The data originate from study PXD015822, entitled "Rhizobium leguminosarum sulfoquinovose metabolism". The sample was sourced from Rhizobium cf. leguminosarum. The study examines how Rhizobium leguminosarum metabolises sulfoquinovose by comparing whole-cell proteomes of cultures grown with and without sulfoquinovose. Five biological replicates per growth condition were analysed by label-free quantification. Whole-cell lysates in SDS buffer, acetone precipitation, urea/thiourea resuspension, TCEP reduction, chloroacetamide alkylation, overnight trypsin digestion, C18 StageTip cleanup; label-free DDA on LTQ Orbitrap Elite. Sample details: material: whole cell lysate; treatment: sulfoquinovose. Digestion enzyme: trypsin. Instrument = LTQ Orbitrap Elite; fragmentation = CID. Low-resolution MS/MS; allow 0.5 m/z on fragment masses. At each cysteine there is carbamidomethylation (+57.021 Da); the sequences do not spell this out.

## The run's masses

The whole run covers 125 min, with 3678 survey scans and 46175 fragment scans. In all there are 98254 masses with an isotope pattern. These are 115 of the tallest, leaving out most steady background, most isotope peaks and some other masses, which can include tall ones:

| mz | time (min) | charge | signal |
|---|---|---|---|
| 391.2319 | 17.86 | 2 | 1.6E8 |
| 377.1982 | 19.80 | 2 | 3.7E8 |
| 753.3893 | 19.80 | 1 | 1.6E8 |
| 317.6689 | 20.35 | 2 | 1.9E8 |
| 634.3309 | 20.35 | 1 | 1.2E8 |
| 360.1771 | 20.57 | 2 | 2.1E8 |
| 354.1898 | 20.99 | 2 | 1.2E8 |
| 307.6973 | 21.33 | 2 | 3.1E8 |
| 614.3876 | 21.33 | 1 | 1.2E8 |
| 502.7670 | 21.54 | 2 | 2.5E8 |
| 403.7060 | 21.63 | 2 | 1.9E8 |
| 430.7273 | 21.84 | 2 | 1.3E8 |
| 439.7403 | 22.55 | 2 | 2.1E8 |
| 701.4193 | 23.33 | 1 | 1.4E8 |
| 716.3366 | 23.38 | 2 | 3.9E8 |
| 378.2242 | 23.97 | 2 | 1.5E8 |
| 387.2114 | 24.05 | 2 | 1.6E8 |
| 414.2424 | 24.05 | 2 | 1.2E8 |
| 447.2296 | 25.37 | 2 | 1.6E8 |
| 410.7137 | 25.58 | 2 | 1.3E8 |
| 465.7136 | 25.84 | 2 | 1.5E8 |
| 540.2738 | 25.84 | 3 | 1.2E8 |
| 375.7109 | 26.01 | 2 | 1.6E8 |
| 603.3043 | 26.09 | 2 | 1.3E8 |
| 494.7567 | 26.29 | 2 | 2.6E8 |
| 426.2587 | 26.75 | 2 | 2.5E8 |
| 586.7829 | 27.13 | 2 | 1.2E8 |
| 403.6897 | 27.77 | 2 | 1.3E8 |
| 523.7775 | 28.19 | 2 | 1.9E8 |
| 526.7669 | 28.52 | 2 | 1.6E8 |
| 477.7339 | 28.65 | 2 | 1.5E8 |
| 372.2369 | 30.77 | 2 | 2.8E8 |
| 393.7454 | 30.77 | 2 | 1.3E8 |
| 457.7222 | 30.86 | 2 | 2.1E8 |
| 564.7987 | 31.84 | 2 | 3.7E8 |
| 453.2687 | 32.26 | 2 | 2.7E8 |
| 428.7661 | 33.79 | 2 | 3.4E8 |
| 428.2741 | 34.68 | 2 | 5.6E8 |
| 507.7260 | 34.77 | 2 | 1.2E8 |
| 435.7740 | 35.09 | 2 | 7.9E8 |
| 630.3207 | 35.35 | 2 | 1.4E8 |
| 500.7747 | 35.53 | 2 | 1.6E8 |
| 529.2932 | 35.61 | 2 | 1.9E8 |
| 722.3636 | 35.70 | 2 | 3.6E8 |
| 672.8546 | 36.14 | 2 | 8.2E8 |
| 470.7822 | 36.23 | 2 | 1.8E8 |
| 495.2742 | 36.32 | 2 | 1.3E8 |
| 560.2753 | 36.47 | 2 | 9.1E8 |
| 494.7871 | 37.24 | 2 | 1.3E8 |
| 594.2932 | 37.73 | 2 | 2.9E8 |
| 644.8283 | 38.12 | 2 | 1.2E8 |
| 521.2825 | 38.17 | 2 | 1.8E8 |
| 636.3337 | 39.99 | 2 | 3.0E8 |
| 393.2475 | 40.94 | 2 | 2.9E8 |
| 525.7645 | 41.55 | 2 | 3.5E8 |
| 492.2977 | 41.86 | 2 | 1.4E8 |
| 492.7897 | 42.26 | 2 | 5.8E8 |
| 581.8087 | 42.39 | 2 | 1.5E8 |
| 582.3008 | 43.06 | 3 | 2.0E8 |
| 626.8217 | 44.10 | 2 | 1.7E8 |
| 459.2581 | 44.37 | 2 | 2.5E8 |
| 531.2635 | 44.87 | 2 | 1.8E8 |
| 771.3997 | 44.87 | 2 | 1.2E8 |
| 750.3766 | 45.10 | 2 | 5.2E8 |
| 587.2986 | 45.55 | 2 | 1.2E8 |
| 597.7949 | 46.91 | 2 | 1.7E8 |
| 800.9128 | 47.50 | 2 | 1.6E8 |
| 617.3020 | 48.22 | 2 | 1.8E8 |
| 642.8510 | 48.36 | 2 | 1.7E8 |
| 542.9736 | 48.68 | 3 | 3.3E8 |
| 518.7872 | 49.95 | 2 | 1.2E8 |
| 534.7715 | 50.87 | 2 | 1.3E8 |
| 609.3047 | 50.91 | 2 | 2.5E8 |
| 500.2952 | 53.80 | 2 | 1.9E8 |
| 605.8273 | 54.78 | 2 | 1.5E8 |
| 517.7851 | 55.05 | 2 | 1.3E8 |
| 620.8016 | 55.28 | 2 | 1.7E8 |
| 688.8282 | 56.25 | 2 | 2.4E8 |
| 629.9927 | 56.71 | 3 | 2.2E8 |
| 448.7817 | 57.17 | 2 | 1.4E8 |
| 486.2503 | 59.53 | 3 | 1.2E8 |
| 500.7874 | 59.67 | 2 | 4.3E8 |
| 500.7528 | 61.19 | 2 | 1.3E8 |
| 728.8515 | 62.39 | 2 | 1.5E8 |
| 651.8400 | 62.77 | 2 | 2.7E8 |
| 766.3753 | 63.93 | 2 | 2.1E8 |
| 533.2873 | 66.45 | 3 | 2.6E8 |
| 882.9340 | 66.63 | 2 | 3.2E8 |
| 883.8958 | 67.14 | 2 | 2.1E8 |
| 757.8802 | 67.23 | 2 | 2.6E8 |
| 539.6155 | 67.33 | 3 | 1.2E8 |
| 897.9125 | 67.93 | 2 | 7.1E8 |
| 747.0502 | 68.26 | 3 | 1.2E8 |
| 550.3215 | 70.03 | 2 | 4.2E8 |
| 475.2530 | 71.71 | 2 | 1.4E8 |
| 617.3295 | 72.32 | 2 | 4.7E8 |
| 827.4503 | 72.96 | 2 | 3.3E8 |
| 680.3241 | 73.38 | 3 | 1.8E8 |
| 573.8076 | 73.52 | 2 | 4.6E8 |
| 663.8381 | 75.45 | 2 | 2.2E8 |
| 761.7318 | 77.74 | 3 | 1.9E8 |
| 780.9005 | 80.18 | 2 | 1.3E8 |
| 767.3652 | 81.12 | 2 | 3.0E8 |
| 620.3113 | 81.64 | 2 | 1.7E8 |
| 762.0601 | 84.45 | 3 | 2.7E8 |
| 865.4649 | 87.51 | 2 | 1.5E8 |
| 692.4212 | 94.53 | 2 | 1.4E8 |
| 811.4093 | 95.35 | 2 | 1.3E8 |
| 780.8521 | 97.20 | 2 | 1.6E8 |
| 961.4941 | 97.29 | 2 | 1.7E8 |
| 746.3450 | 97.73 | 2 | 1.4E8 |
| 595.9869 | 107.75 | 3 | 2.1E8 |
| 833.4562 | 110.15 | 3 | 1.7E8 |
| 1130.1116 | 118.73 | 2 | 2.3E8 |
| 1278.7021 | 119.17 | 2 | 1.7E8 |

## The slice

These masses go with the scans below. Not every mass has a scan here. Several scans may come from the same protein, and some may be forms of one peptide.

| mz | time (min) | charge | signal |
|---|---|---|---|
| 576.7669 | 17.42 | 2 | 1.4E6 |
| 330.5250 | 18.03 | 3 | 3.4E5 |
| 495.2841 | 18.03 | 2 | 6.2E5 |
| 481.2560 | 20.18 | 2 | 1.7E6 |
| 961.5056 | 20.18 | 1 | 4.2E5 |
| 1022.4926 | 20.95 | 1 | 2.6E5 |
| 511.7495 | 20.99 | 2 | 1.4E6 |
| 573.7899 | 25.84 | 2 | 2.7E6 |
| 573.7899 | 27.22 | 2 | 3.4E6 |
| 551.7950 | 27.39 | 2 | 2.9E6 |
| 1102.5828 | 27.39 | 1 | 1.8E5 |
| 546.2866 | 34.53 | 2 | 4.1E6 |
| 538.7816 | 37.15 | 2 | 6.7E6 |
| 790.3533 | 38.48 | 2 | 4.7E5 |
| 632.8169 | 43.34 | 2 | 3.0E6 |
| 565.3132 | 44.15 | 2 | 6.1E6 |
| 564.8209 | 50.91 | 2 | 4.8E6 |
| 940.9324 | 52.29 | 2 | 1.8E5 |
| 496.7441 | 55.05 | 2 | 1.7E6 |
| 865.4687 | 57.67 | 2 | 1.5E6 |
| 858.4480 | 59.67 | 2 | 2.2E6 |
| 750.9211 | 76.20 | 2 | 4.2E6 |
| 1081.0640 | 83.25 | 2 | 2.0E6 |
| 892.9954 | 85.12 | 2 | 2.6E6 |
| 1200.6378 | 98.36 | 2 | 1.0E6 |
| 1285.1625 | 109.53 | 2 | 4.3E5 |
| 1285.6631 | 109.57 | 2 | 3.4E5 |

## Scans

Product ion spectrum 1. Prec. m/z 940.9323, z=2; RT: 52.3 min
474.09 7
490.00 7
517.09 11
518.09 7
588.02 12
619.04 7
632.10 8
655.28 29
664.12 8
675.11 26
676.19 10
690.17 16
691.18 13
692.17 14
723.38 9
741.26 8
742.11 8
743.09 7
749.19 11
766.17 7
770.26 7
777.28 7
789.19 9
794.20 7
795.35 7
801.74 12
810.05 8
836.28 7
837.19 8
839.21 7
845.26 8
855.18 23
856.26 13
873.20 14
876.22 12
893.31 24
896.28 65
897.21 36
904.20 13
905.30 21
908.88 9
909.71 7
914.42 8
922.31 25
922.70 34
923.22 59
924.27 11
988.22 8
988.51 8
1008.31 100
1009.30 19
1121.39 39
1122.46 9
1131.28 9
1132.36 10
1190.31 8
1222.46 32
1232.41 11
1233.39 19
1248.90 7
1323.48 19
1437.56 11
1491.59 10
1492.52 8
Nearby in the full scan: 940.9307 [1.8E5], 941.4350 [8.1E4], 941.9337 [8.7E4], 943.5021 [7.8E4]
Ion assignments:
- y4, 517.09
- y5, 588.02
- y7, 836.28
- a9, 845.26
- b9-H2O, 855.18
- b9, 873.20
- y8, 893.31
- y17-H2O++, 896.28
- y17++, 905.30
- b10, 988.22
- y9, 1008.31
- y9 M+1, 1009.30
- y10, 1121.39
- y10 M+1, 1122.46
- y11, 1222.46
- y12, 1323.48
- y13, 1437.56
- y14-NH3, 1491.59
- y14-NH3 M+1, 1492.52
Interpretation: AGDEANTTIDGTFANVER 99%

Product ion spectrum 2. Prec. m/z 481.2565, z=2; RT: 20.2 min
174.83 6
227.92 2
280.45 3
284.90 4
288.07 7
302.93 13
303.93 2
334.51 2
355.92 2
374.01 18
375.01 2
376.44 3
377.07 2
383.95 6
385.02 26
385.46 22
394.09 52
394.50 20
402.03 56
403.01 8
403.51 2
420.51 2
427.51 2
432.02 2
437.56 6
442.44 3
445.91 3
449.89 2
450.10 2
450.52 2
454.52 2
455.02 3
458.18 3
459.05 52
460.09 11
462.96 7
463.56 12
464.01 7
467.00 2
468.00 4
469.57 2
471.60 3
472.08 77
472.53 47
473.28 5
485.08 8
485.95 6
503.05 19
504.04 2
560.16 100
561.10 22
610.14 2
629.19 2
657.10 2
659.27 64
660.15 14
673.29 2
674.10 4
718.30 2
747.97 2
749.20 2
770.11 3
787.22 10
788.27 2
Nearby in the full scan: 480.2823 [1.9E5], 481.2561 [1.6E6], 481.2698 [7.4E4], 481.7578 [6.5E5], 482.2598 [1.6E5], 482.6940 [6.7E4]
Ion assignments:
- b3-H2O, 284.90
- y2, 288.07
- b3, 302.93
- a4, 374.01
- b4-NH3 or y3-NH3, 385.02
- y7++, 394.09
- y3 or b4, 402.03
- y8++, 437.56
- y4, 459.05
- y4 M+1, 460.09
- prec-H2O++, 472.08
- b5-H2O, 485.08
- b5, 503.05
- b5 M+1, 504.04
- y5, 560.16
- y5 M+1, 561.10
- b7-NH3, 657.10
- y6, 659.27
- y6 M+1, 660.15
- b7, 674.10
- y7 or b8, 787.22
Interpretation: SSQVTGNLR 99%

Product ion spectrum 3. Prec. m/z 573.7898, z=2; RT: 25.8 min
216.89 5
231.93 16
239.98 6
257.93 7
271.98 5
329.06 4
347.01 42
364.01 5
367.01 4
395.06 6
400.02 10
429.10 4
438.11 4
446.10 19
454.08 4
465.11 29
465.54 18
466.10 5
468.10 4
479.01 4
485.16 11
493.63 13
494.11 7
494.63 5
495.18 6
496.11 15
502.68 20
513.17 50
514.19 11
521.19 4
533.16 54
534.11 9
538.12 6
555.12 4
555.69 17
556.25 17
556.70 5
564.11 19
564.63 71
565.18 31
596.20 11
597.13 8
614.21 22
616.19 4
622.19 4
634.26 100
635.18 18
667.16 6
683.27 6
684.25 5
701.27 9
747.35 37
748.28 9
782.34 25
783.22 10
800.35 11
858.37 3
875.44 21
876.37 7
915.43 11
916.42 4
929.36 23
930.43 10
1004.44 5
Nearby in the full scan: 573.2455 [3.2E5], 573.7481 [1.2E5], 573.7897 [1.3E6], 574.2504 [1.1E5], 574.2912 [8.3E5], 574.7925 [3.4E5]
Ion assignments:
- y2, 231.93
- b3, 271.98
- y3-H2O, 329.06
- y3, 347.01
- b4, 400.02
- y8++, 438.11
- y4, 446.10
- a5, 485.16
- b5-NH3, 496.11
- y9++, 502.68
- b5, 513.17
- b5 M+1, 514.19
- y5, 533.16
- y5 M+1, 534.11
- prec-H2O++, 564.63
- b6-H2O, 596.20
- b6, 614.21
- y6-H2O, 616.19
- y6, 634.26
- y6 M+1, 635.18
- b7-H2O, 683.27
- b7, 701.27
- y7, 747.35
- y7 M+1, 748.28
- b8-H2O, 782.34
- b8-H2O M+1, 783.22
- b8, 800.35
- y8-NH3, 858.37
- y8, 875.44
- y8 M+1, 876.37
- b9, 915.43
- b9 M+1, 916.42
- y9, 1004.44
Interpretation: AAEQLTSVDGR 99%

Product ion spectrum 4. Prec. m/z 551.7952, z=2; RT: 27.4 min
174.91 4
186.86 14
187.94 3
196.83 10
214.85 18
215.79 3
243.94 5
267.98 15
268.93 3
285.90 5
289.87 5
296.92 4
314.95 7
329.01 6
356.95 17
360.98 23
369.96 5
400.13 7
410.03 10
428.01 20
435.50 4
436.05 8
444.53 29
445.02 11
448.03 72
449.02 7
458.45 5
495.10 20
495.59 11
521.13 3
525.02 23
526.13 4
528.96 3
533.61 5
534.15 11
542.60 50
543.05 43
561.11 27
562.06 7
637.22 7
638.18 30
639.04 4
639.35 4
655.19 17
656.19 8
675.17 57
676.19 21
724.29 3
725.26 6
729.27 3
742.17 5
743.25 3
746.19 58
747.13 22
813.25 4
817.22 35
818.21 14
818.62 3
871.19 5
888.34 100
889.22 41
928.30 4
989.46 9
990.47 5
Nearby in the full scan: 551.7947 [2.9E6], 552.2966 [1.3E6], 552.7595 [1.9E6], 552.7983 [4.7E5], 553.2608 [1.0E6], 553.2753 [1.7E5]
Ion assignments:
- y1, 174.91
- a2, 186.86
- b2-H2O, 196.83
- b2, 214.85
- b3-H2O, 267.98
- b3, 285.90
- y2, 289.87
- a4, 329.01
- b4, 356.95
- y3, 360.98
- b5-H2O, 410.03
- b5, 428.01
- y9++, 444.53
- y4, 448.03
- y4 M+1, 449.02
- y10++, 495.10
- b6-NH3, 525.02
- b6-NH3 M+1, 526.13
- prec-H2O++, 542.60
- y5, 561.11
- y5 M+1, 562.06
- b7-H2O, 637.22
- b7-NH3, 638.18
- b7-NH3 M+1, 639.04
- b7, 655.19
- b7 M+1, 656.19
- y6, 675.17
- y6 M+1, 676.19
- b8-H2O, 724.29
- b8-NH3, 725.26
- y7-NH3, 729.27
- b8, 742.17
- b8 M+1, 743.25
- y7, 746.19
- y7 M+1, 747.13
- b9, 813.25
- y8, 817.22
- y8 M+1, 818.21
- y9-NH3, 871.19
- y9, 888.34
- y9 M+1, 889.22
- b10, 928.30
- y10, 989.46
- y10 M+1, 990.47
Interpretation: ITAAANLSADR 99%

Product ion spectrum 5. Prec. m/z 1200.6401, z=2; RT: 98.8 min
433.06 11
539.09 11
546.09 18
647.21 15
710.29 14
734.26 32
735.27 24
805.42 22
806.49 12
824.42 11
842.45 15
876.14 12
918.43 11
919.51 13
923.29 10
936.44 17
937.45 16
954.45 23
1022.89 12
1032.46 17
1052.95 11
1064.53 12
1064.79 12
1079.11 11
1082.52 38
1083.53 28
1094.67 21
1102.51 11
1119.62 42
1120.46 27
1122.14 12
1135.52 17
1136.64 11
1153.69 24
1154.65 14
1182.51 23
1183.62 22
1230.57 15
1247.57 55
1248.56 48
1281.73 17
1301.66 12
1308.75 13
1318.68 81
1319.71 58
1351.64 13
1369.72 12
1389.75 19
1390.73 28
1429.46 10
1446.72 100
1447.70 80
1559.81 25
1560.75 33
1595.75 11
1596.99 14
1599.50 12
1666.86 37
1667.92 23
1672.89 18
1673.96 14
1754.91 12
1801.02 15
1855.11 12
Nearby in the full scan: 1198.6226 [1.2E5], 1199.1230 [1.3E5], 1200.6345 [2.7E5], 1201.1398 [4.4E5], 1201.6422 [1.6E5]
Ion assignments:
- y3, 433.06
- y4, 546.09
- y5, 647.21
- b7-H2O, 710.29
- y6, 734.26
- y7, 805.42
- y7 M+1, 806.49
- b8-NH3, 824.42
- y8, 918.43
- b9-H2O, 936.44
- b9, 954.45
- y9, 1032.46
- b11-H2O, 1064.53
- b11, 1082.52
- b11 M+1, 1083.53
- y21++, 1094.67
- y10-NH3, 1102.51
- y10, 1119.62
- y10 M+1, 1120.46
- b12-H2O, 1135.52
- b12, 1153.69
- b12 M+1, 1154.65
- y11-NH3, 1230.57
- y11, 1247.57
- y11 M+1, 1248.56
- b13, 1281.73
- y12-NH3, 1301.66
- y12, 1318.68
- y12 M+1, 1319.71
- b14-NH3, 1351.64
- y13, 1389.75
- y14, 1446.72
- y14 M+1, 1447.70
- y15, 1559.81
- b16, 1595.75
- b17, 1666.86
- b17 M+1, 1667.92
- y16, 1672.89
- y16 M+1, 1673.96
- y17, 1801.02
- b19, 1855.11
Interpretation: VLTQASQLLGAAQSNLASTLEER 99%

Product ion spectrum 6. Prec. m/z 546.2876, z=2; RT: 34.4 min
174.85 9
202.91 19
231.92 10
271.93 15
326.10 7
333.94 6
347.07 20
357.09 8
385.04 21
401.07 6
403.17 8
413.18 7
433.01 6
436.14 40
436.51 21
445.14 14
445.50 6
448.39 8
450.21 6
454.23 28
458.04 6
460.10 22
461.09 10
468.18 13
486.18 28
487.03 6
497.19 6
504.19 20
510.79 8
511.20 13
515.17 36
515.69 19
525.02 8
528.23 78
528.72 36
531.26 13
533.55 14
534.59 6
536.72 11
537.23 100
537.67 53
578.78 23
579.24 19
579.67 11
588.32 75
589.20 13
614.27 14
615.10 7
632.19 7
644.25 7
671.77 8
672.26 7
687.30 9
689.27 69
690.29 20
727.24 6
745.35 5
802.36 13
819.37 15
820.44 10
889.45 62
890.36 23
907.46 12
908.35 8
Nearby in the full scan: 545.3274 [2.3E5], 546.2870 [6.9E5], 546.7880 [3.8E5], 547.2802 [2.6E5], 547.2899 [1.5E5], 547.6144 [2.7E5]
Ion assignments:
- b2, 202.91
- y2, 231.92
- y3, 347.07
- b4-H2O, 385.04
- b4, 403.17
- y9++, 445.14
- y4, 460.10
- b5-H2O, 486.18
- b5-H2O M+1, 487.03
- b5, 504.19
- y5, 531.26
- prec-H2O++, 537.23
- y6, 588.32
- y6 M+1, 589.20
- b7-H2O, 614.27
- b7-H2O M+1, 615.10
- b7, 632.19
- y7-NH3, 672.26
- y7, 689.27
- y7 M+1, 690.29
- b8-H2O, 727.24
- b8, 745.35
- y8, 802.36
- y9, 889.45
- y9 M+1, 890.36
Interpretation: TTSLTGAIDGR 99%

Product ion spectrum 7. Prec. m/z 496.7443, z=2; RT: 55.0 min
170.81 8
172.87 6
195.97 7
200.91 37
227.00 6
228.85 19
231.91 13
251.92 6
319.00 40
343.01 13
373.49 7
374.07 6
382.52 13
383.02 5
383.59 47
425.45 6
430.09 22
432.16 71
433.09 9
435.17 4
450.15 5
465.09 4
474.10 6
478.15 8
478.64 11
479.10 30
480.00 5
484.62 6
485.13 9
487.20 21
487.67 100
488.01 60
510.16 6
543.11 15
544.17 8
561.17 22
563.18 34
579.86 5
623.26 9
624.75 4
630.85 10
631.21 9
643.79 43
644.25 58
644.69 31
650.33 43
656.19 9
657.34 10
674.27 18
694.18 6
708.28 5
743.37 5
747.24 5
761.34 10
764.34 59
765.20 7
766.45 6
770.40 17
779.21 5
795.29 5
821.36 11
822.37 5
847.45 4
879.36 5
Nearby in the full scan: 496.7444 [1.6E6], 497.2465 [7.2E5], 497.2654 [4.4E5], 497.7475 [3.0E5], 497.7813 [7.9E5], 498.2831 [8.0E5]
Ion assignments:
- a2, 200.91
- b2, 228.85
- y2, 231.91
- y3, 319.00
- b3, 343.01
- y7++, 382.52
- b4, 430.09
- y4, 432.16
- y4 M+1, 433.09
- prec-H2O++, 487.67
- b5-H2O, 543.11
- b5, 561.17
- y5, 563.18
- y6, 650.33
- b6-H2O, 656.19
- b6-NH3, 657.34
- b6, 674.27
- b7-H2O, 743.37
- y7-NH3, 747.24
- b7, 761.34
- y7, 764.34
- y7 M+1, 765.20
Interpretation: DLNSMLSGR 99%

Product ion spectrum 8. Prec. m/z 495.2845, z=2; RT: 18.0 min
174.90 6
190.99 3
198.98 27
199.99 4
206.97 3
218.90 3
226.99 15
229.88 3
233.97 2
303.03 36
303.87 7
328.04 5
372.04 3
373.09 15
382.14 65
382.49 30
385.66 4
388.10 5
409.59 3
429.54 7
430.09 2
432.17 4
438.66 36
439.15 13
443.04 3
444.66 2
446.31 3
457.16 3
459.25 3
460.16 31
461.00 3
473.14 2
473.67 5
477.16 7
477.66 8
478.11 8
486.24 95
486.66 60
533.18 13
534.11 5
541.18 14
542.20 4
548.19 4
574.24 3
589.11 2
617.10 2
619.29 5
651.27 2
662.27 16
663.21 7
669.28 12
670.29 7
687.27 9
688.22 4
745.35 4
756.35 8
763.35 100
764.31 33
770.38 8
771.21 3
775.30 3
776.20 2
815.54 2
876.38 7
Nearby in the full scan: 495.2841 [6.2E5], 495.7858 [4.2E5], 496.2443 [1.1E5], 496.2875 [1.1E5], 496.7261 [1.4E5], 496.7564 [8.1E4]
Ion assignments:
- a2, 198.98
- b2, 226.99
- y2, 303.03
- b3, 328.04
- y6-H2O++, 373.09
- y6++, 382.14
- y3, 432.17
- y7++, 438.66
- b4-H2O, 439.15
- b4, 457.16
- prec-H2O++, 486.24
- y4, 533.18
- y4 M+1, 534.11
- b5-NH3, 541.18
- b5-NH3 M+1, 542.20
- y5, 662.27
- y5 M+1, 663.21
- b6-H2O, 669.28
- b6-H2O M+1, 670.29
- b6, 687.27
- b6 M+1, 688.22
- y6-H2O, 745.35
- y6, 763.35
- y6 M+1, 764.31
- y7, 876.38
Interpretation: ILTETEKR 95%

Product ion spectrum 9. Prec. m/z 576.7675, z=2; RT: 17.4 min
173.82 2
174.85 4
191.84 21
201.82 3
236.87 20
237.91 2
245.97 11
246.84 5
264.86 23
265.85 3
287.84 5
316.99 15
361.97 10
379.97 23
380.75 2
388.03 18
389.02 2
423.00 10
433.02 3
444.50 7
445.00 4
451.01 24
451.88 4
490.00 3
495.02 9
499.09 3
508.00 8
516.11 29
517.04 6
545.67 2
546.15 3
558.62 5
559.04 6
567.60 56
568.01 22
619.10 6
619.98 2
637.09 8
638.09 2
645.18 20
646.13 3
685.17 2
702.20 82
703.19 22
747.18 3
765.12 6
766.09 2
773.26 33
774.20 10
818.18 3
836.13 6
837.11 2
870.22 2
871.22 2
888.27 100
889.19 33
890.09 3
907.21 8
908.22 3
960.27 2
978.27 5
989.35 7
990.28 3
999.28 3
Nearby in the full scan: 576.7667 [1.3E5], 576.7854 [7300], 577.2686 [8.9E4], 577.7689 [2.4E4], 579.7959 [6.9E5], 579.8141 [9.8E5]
Ion assignments:
- y1, 174.85
- a2, 236.87
- y2, 245.97
- b2, 264.86
- y3, 316.99
- b3-H2O, 361.97
- b3, 379.97
- y4, 388.03
- y4 M+1, 389.02
- a4, 423.00
- b4-H2O, 433.02
- y9++, 444.50
- b4, 451.01
- b4 M+1, 451.88
- b5-H2O, 490.00
- y10++, 495.02
- y5-NH3, 499.09
- b5, 508.00
- y5, 516.11
- y5 M+1, 517.04
- prec-H2O++, 567.60
- b6-H2O, 619.10
- b6-H2O M+1, 619.98
- b6, 637.09
- b6 M+1, 638.09
- y6, 645.18
- y6 M+1, 646.13
- y7-NH3, 685.17
- y7, 702.20
- y7 M+1, 703.19
- b7-H2O, 747.18
- b7, 765.12
- b7 M+1, 766.09
- y8, 773.26
- y8 M+1, 774.20
- b8-H2O, 818.18
- b8, 836.13
- b8 M+1, 837.11
- y9-H2O, 870.22
- y9, 888.27
- y9 M+1, 889.19
- b9, 907.21
- b9 M+1, 908.22
- b10-H2O, 960.27
- b10, 978.27
- y10, 989.35
- y10 M+1, 990.28
Interpretation: YTDAGEQAAAR 99%

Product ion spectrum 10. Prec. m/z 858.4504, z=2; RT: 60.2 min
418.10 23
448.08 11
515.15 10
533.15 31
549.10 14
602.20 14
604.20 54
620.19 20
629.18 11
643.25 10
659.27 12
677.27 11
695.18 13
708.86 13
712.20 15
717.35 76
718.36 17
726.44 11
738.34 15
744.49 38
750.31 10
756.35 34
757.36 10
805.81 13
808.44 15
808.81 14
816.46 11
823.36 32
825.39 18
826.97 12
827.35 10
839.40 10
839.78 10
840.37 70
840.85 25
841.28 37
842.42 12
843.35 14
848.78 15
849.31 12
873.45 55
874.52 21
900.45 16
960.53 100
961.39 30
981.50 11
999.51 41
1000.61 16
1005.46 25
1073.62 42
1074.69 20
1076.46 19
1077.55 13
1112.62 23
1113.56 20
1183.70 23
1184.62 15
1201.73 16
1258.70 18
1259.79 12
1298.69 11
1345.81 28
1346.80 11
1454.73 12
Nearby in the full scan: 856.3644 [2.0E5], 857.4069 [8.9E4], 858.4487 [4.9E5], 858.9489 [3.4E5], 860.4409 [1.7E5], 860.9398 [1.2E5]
Ion assignments:
- y4, 418.10
- b6, 515.15
- y5, 533.15
- y6, 604.20
- b7, 643.25
- y15++, 708.86
- y7, 717.35
- y7 M+1, 718.36
- b8-H2O, 738.34
- y16++, 744.49
- b8, 756.35
- b8 M+1, 757.36
- y8, 816.46
- b9-H2O, 825.39
- b9, 843.35
- prec-H2O++, 849.31
- y9, 873.45
- y9 M+1, 874.52
- b10, 900.45
- y10, 960.53
- y10 M+1, 961.39
- b11-H2O, 981.50
- b11, 999.51
- b11 M+1, 1000.61
- y11, 1073.62
- y11 M+1, 1074.69
- b12, 1112.62
- b12 M+1, 1113.56
- b13, 1183.70
- y12, 1201.73
- y13, 1258.70
- y13 M+1, 1259.79
- b14, 1298.69
- y14, 1345.81
- y14 M+1, 1346.80
- b16, 1454.73
Interpretation: VEAASGQLSGVLADGVSR 99%

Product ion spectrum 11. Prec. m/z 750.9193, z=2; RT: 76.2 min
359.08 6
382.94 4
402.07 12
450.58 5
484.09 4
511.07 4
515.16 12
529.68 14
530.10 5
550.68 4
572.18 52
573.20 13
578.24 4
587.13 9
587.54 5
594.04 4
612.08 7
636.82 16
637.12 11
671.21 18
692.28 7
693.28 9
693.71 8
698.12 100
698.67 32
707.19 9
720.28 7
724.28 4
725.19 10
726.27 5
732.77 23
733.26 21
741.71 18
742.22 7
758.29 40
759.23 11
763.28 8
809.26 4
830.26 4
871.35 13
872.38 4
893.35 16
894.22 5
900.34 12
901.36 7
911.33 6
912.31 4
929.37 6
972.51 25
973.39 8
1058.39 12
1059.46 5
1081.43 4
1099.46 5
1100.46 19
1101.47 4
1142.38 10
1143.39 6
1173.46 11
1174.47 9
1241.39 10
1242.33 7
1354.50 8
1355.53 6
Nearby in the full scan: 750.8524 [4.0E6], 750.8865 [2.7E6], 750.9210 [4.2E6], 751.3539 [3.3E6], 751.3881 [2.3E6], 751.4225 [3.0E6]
Ion assignments:
- b4-H2O, 382.94
- y3, 402.07
- b5-H2O, 511.07
- y4, 515.16
- y10++, 550.68
- y5, 572.18
- y5 M+1, 573.20
- b6-H2O, 612.08
- y6, 671.21
- b7-H2O, 725.19
- prec-H2O++, 741.71
- y7, 758.29
- y7 M+1, 759.23
- b8, 830.26
- y8, 871.35
- y8 M+1, 872.38
- b9-H2O, 911.33
- b9, 929.37
- y9, 972.51
- y9 M+1, 973.39
- b11-H2O, 1081.43
- b11, 1099.46
- y10, 1100.46
- y10 M+1, 1101.47
Interpretation: ESALQTLSVGLVQR 99%

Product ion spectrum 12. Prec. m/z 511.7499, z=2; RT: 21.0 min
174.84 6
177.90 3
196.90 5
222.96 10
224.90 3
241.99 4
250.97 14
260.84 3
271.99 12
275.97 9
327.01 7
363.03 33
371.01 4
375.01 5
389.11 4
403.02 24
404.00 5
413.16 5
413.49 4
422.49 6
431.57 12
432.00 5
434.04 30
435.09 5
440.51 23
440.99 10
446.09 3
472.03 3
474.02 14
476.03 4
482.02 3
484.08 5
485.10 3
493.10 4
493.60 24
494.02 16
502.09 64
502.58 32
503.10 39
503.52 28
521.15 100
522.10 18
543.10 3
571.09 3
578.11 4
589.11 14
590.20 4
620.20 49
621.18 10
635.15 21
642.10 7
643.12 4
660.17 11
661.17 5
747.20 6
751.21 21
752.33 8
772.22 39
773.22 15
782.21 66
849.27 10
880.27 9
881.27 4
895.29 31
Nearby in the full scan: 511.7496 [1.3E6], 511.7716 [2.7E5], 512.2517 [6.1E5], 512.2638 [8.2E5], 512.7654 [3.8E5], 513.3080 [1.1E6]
Ion assignments:
- b3, 271.99
- y2, 275.97
- y3, 363.03
- a4, 375.01
- b4, 403.02
- b4 M+1, 404.00
- y8-H2O++, 431.57
- y4, 434.04
- y4 M+1, 435.09
- y8++, 440.51
- b5-H2O, 484.08
- b5, 502.09
- prec-H2O++, 502.58
- y5, 521.15
- y5 M+1, 522.10
- b6-H2O, 571.09
- b6, 589.11
- b6 M+1, 590.20
- y6, 620.20
- y6 M+1, 621.18
- b7-H2O, 642.10
- b7, 660.17
- b7 M+1, 661.17
- b8, 747.20
- y7, 751.21
- y7 M+1, 752.33
- y8, 880.27
- y8 M+1, 881.27
Interpretation: AAEMVSASTR 99%

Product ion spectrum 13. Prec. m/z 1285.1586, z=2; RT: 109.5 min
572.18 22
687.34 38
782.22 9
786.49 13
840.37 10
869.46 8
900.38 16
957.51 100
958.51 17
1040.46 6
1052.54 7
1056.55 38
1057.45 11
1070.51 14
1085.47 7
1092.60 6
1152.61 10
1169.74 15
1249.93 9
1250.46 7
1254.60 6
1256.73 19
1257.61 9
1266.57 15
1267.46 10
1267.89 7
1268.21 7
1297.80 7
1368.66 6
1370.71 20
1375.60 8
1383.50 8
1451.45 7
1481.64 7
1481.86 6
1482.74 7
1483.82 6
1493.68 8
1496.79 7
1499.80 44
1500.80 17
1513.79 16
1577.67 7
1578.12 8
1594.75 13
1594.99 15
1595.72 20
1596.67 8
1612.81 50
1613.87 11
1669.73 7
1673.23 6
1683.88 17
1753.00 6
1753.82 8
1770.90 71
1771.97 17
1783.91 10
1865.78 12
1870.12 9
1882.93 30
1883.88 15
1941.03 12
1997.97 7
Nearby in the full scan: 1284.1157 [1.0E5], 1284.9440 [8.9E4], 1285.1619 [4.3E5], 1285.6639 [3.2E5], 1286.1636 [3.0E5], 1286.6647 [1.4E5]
Ion assignments:
- y6, 687.34
- b8-NH3, 782.22
- y7, 786.49
- b9-NH3, 869.46
- y8, 900.38
- y9, 957.51
- y9 M+1, 958.51
- b11-H2O, 1052.54
- y10, 1056.55
- y10 M+1, 1057.45
- b11, 1070.51
- y11-NH3, 1152.61
- y11, 1169.74
- y12, 1256.73
- y12 M+1, 1257.61
- y13, 1370.71
- y14-H2O, 1481.64
- b15-NH3, 1496.79
- y14, 1499.80
- y14 M+1, 1500.80
- b15, 1513.79
- b16-H2O, 1594.75
- b16-NH3 or y15-NH3, 1595.72
- y15, 1612.81
- y15 M+1, 1613.87
- b17, 1669.73
- y16, 1683.88
- y17-H2O, 1753.00
- y17-NH3, 1753.82
- y17, 1770.90
- y17 M+1, 1771.97
- b18, 1783.91
- y18, 1870.12
- b19, 1882.93
- b19 M+1, 1883.88
- y19, 1941.03
Interpretation: TENVANAVSAIENSLVGNVNGLVER 99%

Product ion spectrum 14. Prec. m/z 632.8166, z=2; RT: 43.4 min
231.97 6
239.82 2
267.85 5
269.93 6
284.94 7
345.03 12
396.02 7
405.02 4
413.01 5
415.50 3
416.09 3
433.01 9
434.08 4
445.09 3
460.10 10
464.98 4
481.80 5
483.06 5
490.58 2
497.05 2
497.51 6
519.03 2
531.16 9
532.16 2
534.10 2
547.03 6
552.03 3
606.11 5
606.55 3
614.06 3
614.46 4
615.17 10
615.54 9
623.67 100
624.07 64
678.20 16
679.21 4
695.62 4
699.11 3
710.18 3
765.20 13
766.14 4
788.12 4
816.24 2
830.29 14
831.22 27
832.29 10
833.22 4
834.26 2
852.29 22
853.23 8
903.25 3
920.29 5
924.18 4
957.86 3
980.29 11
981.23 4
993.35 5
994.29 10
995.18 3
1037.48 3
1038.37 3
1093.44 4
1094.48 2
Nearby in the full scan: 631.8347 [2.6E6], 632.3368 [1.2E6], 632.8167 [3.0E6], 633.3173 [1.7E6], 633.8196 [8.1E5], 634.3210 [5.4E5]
Ion assignments:
- y2, 231.97
- b3, 284.94
- y3, 345.03
- b4-NH3, 396.02
- b4, 413.01
- y4, 460.10
- b5-NH3, 483.06
- y9++, 490.58
- y5, 531.16
- y5 M+1, 532.16
- prec-H2O++, 623.67
- y6, 678.20
- y6 M+1, 679.21
- y7, 765.20
- y7 M+1, 766.14
- b8-NH3, 788.12
- y8, 852.29
- y8 M+1, 853.23
- b9-NH3, 903.25
- b9, 920.29
- y9, 980.29
- y9 M+1, 981.23
Interpretation: QGVQSSFADIGR 99%

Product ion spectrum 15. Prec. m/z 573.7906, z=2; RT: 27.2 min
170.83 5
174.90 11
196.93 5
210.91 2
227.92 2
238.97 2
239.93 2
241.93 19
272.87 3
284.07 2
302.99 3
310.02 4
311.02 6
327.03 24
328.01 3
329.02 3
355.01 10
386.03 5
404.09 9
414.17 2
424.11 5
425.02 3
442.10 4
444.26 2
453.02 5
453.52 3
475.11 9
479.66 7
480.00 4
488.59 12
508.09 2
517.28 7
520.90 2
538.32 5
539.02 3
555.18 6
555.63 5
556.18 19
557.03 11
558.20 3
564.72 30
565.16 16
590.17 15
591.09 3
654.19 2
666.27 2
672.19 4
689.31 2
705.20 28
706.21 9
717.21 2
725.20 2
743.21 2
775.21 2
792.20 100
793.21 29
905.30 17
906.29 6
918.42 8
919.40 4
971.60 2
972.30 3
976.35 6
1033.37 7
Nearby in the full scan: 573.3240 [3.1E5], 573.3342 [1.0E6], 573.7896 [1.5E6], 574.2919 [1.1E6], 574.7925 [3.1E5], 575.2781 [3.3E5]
Ion assignments:
- b2, 170.83
- y1, 174.90
- b3, 241.93
- y2, 302.99
- a4, 327.03
- b4, 355.01
- y3-H2O, 386.03
- y3, 404.09
- b5-H2O, 424.11
- b5, 442.10
- y4, 475.11
- y9++, 488.59
- y10++, 517.28
- prec-H2O++, 564.72
- y5, 590.17
- y5 M+1, 591.09
- b7-H2O, 654.19
- b7, 672.19
- y6, 705.20
- y6 M+1, 706.21
- b8-H2O, 725.20
- b8, 743.21
- y7-NH3, 775.21
- y7, 792.20
- y7 M+1, 793.21
- y8, 905.30
- y8 M+1, 906.29
- b10, 972.30
- y9, 976.35
- y10, 1033.37
Interpretation: IGALSDDATQR 50% / LGALSDDATQR 50%
These differ only by I and L, which have the same mass.

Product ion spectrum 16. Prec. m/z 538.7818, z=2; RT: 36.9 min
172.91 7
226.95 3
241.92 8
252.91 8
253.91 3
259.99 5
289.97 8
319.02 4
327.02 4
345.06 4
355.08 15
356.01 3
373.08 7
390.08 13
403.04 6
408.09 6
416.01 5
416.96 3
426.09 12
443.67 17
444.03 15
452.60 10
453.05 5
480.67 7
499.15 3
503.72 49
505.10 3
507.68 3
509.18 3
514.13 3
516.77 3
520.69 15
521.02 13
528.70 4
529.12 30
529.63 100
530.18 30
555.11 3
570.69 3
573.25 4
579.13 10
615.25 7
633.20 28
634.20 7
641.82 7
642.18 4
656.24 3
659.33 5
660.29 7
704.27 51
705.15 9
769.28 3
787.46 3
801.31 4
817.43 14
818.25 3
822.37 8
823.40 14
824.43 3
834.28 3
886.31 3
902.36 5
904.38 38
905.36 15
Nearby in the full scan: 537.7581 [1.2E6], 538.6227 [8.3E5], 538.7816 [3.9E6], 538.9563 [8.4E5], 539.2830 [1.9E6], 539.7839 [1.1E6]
Ion assignments:
- b2, 172.91
- b3-H2O, 241.92
- b3, 259.99
- y2, 289.97
- a4, 345.06
- b4-H2O, 355.08
- b4-H2O M+1, 356.01
- b4, 373.08
- y3, 403.04
- b5-H2O, 426.09
- y8-H2O++, 443.67
- b5, 444.03
- y8++, 452.60
- prec-H2O++, 529.63
- b6-H2O, 555.11
- b6, 573.25
- y5-H2O, 615.25
- y5, 633.20
- y5 M+1, 634.20
- b7-H2O, 656.24
- y6, 704.27
- y6 M+1, 705.15
- b8-H2O, 769.28
- b8, 787.46
- y7, 817.43
- y7 M+1, 818.25
- y8-H2O, 886.31
- b9, 902.36
- y8, 904.38
- y8 M+1, 905.36
Interpretation: TASLAETLDR 99%

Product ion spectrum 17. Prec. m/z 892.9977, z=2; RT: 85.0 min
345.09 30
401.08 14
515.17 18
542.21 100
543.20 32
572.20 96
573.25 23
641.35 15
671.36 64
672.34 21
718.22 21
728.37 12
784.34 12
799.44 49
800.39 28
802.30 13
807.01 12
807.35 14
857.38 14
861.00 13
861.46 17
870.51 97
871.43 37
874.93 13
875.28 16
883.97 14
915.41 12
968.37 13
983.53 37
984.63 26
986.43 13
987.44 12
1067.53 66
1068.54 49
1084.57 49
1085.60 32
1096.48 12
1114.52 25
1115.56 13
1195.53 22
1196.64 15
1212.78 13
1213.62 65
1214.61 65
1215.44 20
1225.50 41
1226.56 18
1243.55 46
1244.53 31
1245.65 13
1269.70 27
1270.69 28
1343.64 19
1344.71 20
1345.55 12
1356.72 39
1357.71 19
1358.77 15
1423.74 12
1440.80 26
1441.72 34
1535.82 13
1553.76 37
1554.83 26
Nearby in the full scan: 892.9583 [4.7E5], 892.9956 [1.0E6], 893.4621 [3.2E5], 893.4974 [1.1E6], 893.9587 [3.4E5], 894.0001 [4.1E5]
Ion assignments:
- y3, 345.09
- y5, 515.17
- y6, 572.20
- b6, 573.25
- y7, 671.36
- y7 M+1, 672.34
- b8-H2O, 784.34
- y8, 799.44
- y8 M+1, 800.39
- b8, 802.30
- y9, 870.51
- y9 M+1, 871.43
- prec-H2O++, 883.97
- b9, 915.41
- b10-H2O, 968.37
- y10, 983.53
- y10 M+1, 984.63
- b10, 986.43
- y11-NH3, 1067.53
- y11-NH3 M+1, 1068.54
- y11, 1084.57
- y11 M+1, 1085.60
- b11-H2O, 1096.48
- b11, 1114.52
- b11 M+1, 1115.56
- b12-H2O, 1195.53
- b12-H2O M+1, 1196.64
- y12, 1212.78
- b12, 1213.62
- y13, 1269.70
- b13, 1270.69
- y14, 1356.72
- y14 M+1, 1357.71
- b15-NH3, 1423.74
- b15, 1440.80
- b16-H2O, 1535.82
- b16, 1553.76
- b16 M+1, 1554.83
Interpretation: LSDISGQTLAQVGGIIGR 99%

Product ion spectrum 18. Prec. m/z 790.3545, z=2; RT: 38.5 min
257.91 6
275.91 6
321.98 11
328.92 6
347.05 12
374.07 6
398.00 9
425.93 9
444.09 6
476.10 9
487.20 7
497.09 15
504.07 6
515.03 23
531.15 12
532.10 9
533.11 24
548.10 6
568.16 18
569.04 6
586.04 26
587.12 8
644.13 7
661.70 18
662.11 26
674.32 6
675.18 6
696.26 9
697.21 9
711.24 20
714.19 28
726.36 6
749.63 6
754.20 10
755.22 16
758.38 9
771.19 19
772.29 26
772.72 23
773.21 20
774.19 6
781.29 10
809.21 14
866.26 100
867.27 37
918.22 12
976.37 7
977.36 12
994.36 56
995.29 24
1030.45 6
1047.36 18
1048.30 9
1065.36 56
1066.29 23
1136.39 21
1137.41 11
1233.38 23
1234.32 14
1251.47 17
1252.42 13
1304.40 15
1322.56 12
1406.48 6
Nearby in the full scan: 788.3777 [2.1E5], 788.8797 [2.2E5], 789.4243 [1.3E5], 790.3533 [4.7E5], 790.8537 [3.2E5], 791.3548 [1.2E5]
Ion assignments:
- y2, 275.91
- y3, 347.05
- b5, 444.09
- y4, 476.10
- a6, 487.20
- b6-H2O, 497.09
- b6, 515.03
- y5, 533.11
- b7-H2O, 568.16
- b7-H2O M+1, 569.04
- b7, 586.04
- b7 M+1, 587.12
- y6-H2O, 644.13
- y13++, 661.70
- y6, 662.11
- b8-H2O, 696.26
- y14++, 711.24
- b8, 714.19
- b9-NH3, 754.20
- b9, 771.19
- prec-H2O++, 781.29
- y7, 809.21
- y8, 866.26
- y8 M+1, 867.27
- b10, 918.22
- y9-H2O, 976.37
- y9, 994.36
- y9 M+1, 995.29
- b11, 1047.36
- y10, 1065.36
- y10 M+1, 1066.29
- y11, 1136.39
- y11 M+1, 1137.41
- b13, 1233.38
- b13 M+1, 1234.32
- y12, 1251.47
- y12 M+1, 1252.42
- b14, 1304.40
- y13, 1322.56
Interpretation: SAVADAAQGM(+15.99)EGEATR 99%

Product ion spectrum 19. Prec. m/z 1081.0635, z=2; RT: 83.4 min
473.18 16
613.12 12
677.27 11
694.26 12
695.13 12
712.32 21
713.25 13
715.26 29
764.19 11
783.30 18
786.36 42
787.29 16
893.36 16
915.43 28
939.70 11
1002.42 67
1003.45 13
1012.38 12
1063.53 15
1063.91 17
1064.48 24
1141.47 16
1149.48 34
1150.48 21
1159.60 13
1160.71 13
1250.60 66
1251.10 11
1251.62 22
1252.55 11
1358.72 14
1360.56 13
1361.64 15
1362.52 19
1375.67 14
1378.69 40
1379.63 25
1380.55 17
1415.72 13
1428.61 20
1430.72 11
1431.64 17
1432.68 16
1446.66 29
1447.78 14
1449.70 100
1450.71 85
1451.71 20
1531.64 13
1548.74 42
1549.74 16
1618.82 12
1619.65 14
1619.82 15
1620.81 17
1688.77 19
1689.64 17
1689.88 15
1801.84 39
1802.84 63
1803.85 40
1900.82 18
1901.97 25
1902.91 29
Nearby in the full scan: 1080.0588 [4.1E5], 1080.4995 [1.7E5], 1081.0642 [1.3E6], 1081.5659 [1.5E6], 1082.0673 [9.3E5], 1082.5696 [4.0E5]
Ion assignments:
- y4, 473.18
- b8-H2O, 694.26
- b8, 712.32
- y7, 715.26
- b9, 783.30
- y8, 786.36
- y8 M+1, 787.29
- b10-H2O, 893.36
- y9, 915.43
- y10, 1002.42
- y10 M+1, 1003.45
- b11, 1012.38
- b12-H2O, 1141.47
- y11, 1149.48
- y11 M+1, 1150.48
- b12, 1159.60
- y12, 1250.60
- y13-NH3, 1361.64
- b14, 1375.67
- y13, 1378.69
- y13 M+1, 1379.63
- b15-H2O, 1428.61
- y14-H2O, 1431.64
- b15, 1446.66
- b15 M+1, 1447.78
- y14, 1449.70
- y14 M+1, 1450.71
- y15, 1548.74
- y15 M+1, 1549.74
- y16, 1619.82
- y16 M+1, 1620.81
- b18, 1688.77
- b18 M+1, 1689.64
- b19, 1801.84
- b20, 1900.82
- b20 M+1, 1901.97
Interpretation: LASQAAAVAQTFSEAGNAIVNK 99%

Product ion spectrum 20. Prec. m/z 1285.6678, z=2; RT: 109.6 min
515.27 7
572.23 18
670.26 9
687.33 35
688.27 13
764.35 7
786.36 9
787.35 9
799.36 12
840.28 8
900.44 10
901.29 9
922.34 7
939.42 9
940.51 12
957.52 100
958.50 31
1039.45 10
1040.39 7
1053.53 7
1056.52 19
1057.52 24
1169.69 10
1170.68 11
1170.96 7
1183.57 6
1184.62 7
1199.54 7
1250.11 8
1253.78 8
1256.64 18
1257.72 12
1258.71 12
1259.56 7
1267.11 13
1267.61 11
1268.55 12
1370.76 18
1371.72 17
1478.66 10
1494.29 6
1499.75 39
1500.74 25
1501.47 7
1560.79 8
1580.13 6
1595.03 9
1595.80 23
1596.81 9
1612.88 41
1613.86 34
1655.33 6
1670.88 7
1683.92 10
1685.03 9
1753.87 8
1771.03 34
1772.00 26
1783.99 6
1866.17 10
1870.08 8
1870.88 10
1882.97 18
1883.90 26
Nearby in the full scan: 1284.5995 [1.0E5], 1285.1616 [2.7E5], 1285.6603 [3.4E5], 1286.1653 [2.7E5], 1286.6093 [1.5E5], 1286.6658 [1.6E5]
Compared with scan 13, this peptide measures about 1.02 Da heavier. Recurring here: that scan's y11, y12, y13, y14, y15, y16, y17 and y18.
Ion assignments:
- b5, 515.27
- y6, 687.33
- y6 M+1, 688.27
- y7, 786.36
- y8, 900.44
- y9-H2O, 939.42
- y9-NH3 or b10-H2O, 940.51
- y9, 957.52
- b11-H2O, 1053.53
- y10, 1056.52
- y11, 1169.69
- y23++, 1170.68
- b12-NH3, 1183.57
- y12, 1256.64
- y12 M+1, 1257.72
- y13, 1370.76
- y13 M+1, 1371.72
- y14, 1499.75
- y14 M+1, 1500.74
- b16-H2O, 1595.80
- y15, 1612.88
- b17, 1670.88
- y16, 1683.92
- y16 M+1, 1685.03
- y17-NH3, 1753.87
- y17, 1771.03
- y17 M+1, 1772.00
- y18, 1870.08
- b19, 1883.90
Interpretation: TENVAN(+0.98)AVSAIENSLVGNVNGLVER 65% / TEN(+0.98)VANAVSAIENSLVGNVNGLVER 15%

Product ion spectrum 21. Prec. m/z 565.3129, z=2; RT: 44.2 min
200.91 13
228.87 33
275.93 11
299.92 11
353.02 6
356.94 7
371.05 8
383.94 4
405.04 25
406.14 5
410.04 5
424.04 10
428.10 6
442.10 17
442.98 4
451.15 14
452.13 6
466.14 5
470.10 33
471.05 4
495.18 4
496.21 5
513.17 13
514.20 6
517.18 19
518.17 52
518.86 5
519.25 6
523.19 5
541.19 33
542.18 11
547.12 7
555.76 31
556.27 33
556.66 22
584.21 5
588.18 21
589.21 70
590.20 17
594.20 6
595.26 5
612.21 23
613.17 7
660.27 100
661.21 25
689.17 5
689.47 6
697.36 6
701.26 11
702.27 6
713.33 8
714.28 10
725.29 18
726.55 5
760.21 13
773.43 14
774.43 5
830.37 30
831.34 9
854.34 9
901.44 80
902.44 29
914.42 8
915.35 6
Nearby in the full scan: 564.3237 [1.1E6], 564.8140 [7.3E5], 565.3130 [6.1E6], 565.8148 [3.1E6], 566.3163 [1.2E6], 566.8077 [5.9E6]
Ion assignments:
- a2, 200.91
- b2, 228.87
- y2, 275.93
- b3, 299.92
- b4, 356.94
- y3, 405.04
- y3 M+1, 406.14
- y9-H2O++ or a5, 442.10
- y9++, 451.15
- b5, 470.10
- b5 M+1, 471.05
- a6, 513.17
- y4, 518.17
- b6-H2O, 523.19
- b6, 541.19
- b6 M+1, 542.18
- prec-H2O++, 556.27
- a7, 584.21
- y5, 589.21
- y5 M+1, 590.20
- b7-H2O, 594.20
- b7, 612.21
- b7 M+1, 613.17
- y6, 660.27
- y6 M+1, 661.21
- b8, 725.29
- y7, 773.43
- y7 M+1, 774.43
- y8, 830.37
- y8 M+1, 831.34
- b9, 854.34
- y9, 901.44
- y9 M+1, 902.44
Interpretation: VEAGLAAIETR 99%

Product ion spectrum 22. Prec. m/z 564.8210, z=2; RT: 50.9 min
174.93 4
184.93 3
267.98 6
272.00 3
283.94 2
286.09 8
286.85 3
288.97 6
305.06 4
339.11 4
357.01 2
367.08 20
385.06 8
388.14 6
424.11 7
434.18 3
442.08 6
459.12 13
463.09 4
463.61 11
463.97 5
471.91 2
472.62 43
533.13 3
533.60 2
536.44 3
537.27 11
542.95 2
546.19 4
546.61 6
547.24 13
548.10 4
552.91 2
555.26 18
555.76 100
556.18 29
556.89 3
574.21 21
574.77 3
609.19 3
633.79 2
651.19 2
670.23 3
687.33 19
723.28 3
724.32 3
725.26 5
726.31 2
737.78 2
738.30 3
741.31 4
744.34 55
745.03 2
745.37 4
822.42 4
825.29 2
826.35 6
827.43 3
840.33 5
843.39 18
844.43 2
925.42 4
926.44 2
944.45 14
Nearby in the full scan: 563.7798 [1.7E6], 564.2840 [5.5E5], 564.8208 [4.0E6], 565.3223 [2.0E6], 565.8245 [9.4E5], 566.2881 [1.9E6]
Ion assignments:
- b3-H2O, 267.98
- b3, 286.09
- b4-H2O, 367.08
- b4, 385.06
- y3, 388.14
- b5-H2O, 424.11
- y4, 459.12
- y9-H2O++, 463.61
- y9++, 472.62
- b6-H2O, 537.27
- b6, 555.26
- prec-H2O++, 555.76
- y5, 574.21
- y6, 687.33
- b8-H2O, 723.28
- b8, 741.31
- y7, 744.34
- b9-H2O, 822.42
- y8-H2O, 825.29
- y8-NH3, 826.35
- y8-NH3 M+1, 827.43
- b9, 840.33
- y8, 843.39
- y8 M+1, 844.43
- y9, 944.45
Interpretation: ALTVGLDAVNR 99%

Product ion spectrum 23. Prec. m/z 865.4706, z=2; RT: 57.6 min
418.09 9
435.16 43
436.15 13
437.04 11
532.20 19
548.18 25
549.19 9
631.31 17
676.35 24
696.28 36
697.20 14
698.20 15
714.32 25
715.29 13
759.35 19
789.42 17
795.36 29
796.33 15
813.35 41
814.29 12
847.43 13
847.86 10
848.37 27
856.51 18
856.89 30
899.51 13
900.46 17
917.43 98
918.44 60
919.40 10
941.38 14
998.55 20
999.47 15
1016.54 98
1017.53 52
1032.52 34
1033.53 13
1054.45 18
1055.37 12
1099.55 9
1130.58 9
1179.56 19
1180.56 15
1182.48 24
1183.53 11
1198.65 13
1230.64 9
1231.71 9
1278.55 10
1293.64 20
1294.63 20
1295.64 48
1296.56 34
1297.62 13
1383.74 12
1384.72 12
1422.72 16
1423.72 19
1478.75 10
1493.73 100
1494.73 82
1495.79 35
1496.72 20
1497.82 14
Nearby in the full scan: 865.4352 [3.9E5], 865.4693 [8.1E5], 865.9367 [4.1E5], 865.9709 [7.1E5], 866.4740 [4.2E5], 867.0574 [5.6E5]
Ion assignments:
- y4, 418.09
- y5, 532.20
- y6, 631.31
- b7-H2O, 696.28
- b7-H2O M+1, 697.20
- b7, 714.32
- b7 M+1, 715.29
- y7, 759.35
- b8-H2O, 795.36
- b8-H2O M+1, 796.33
- b8, 813.35
- b8 M+1, 814.29
- prec-H2O++, 856.51
- y9-NH3, 900.46
- y9, 917.43
- y9 M+1, 918.44
- y10-H2O, 998.55
- y10, 1016.54
- y10 M+1, 1017.53
- b11, 1099.55
- b12, 1198.65
- y12, 1230.64
- b13-H2O, 1294.63
- b13-NH3, 1295.64
- b13-NH3 M+1, 1296.56
- b14, 1383.74
- b14 M+1, 1384.72
- b15-H2O, 1478.75
Interpretation: VAEAETIVGTQVNAISK 99%

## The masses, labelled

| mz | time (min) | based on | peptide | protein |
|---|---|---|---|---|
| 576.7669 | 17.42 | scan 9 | YTDAGEQAAAR | Apolipoprotein A1/A4/E domain-containing protein (A0A7Y2R601) |
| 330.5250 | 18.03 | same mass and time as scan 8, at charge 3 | ILTETEKR | Apolipoprotein A1/A4/E domain-containing protein (A0A7Y2R601) |
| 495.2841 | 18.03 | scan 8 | ILTETEKR | Apolipoprotein A1/A4/E domain-containing protein (A0A7Y2R601) |
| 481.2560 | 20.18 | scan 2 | SSQVTGNLR | Apolipoprotein A1/A4/E domain-containing protein (A0A7Y2R601) |
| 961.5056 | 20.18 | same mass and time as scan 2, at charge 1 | SSQVTGNLR | Apolipoprotein A1/A4/E domain-containing protein (A0A7Y2R601) |
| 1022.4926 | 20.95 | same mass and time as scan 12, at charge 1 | AAEMVSASTR | Apolipoprotein A1/A4/E domain-containing protein (A0A7Y2R601) |
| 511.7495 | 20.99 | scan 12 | AAEMVSASTR | Apolipoprotein A1/A4/E domain-containing protein (A0A7Y2R601) |
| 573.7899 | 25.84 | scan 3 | AAEQLTSVDGR | Apolipoprotein A1/A4/E domain-containing protein (A0A7Y2R601) |
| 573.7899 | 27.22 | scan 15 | IGALSDDATQR (I or L uncertain) | Apolipoprotein A1/A4/E domain-containing protein (A0A7Y2R601) |
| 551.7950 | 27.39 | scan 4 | ITAAANLSADR | Apolipoprotein A1/A4/E domain-containing protein (A0A7Y2R601) |
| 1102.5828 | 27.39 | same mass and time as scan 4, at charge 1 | ITAAANLSADR | Apolipoprotein A1/A4/E domain-containing protein (A0A7Y2R601) |
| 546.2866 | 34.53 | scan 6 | TTSLTGAIDGR | Apolipoprotein A1/A4/E domain-containing protein (A0A7Y2R601) |
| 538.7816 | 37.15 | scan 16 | TASLAETLDR | Apolipoprotein A1/A4/E domain-containing protein (A0A7Y2R601) |
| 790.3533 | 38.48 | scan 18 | SAVADAAQGM(+15.99)EGEATR | Apolipoprotein A1/A4/E domain-containing protein (A0A7Y2R601) |
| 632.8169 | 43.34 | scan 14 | QGVQSSFADIGR | Apolipoprotein A1/A4/E domain-containing protein (A0A7Y2R601) |
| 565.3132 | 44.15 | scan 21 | VEAGLAAIETR | Apolipoprotein A1/A4/E domain-containing protein (A0A7Y2R601) |
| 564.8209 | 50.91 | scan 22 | ALTVGLDAVNR | Apolipoprotein A1/A4/E domain-containing protein (A0A7Y2R601) |
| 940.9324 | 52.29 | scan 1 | AGDEANTTIDGTFANVER | Apolipoprotein A1/A4/E domain-containing protein (A0A7Y2R601) |
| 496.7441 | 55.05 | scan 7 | DLNSMLSGR | Apolipoprotein A1/A4/E domain-containing protein (A0A7Y2R601) |
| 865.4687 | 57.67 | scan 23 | VAEAETIVGTQVNAISK | Apolipoprotein A1/A4/E domain-containing protein (A0A7Y2R601) |
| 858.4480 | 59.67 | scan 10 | VEAASGQLSGVLADGVSR | Apolipoprotein A1/A4/E domain-containing protein (A0A7Y2R601) |
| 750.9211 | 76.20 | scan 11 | ESALQTLSVGLVQR | Apolipoprotein A1/A4/E domain-containing protein (A0A7Y2R601) |
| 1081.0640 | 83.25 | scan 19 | LASQAAAVAQTFSEAGNAIVNK | Apolipoprotein A1/A4/E domain-containing protein (A0A7Y2R601) |
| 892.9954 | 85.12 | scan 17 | LSDISGQTLAQVGGIIGR | Apolipoprotein A1/A4/E domain-containing protein (A0A7Y2R601) |
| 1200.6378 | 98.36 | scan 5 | VLTQASQLLGAAQSNLASTLEER | Apolipoprotein A1/A4/E domain-containing protein (A0A7Y2R601) |
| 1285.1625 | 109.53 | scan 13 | TENVANAVSAIENSLVGNVNGLVER | Apolipoprotein A1/A4/E domain-containing protein (A0A7Y2R601) (or a close relative) |
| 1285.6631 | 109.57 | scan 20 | TENVAN(+0.98)AVSAIENSLVGNVNGLVER (uncertain) | Apolipoprotein A1/A4/E domain-containing protein (A0A7Y2R601) (or a close relative), if the peptide is right |

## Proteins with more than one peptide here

- Scans 1, 2, 3, 4, 5, 6, 7, 8, 9, 10, 11, 12, 13, 14, 15, 16, 17, 18, 19, 21, 22 and 23: 22 peptides of Apolipoprotein A1/A4/E domain-containing protein (HLI17_17240, A0A7Y2R601, Rhizobium laguerreae). These scans cover residues 1352-1362, 1374-1402, 1433-1453, 1468-1478, 1493-1508, 1553-1591, 1675-1683, 1702-1723, 1739-1763, 1778-1788, 1803-1812, 1821-1838, 1845-1881, 1907-1935 and 1950-1967 of its 2330 residues. 1 of the peptides could also come from a close relative. Scan 20 may belong here too.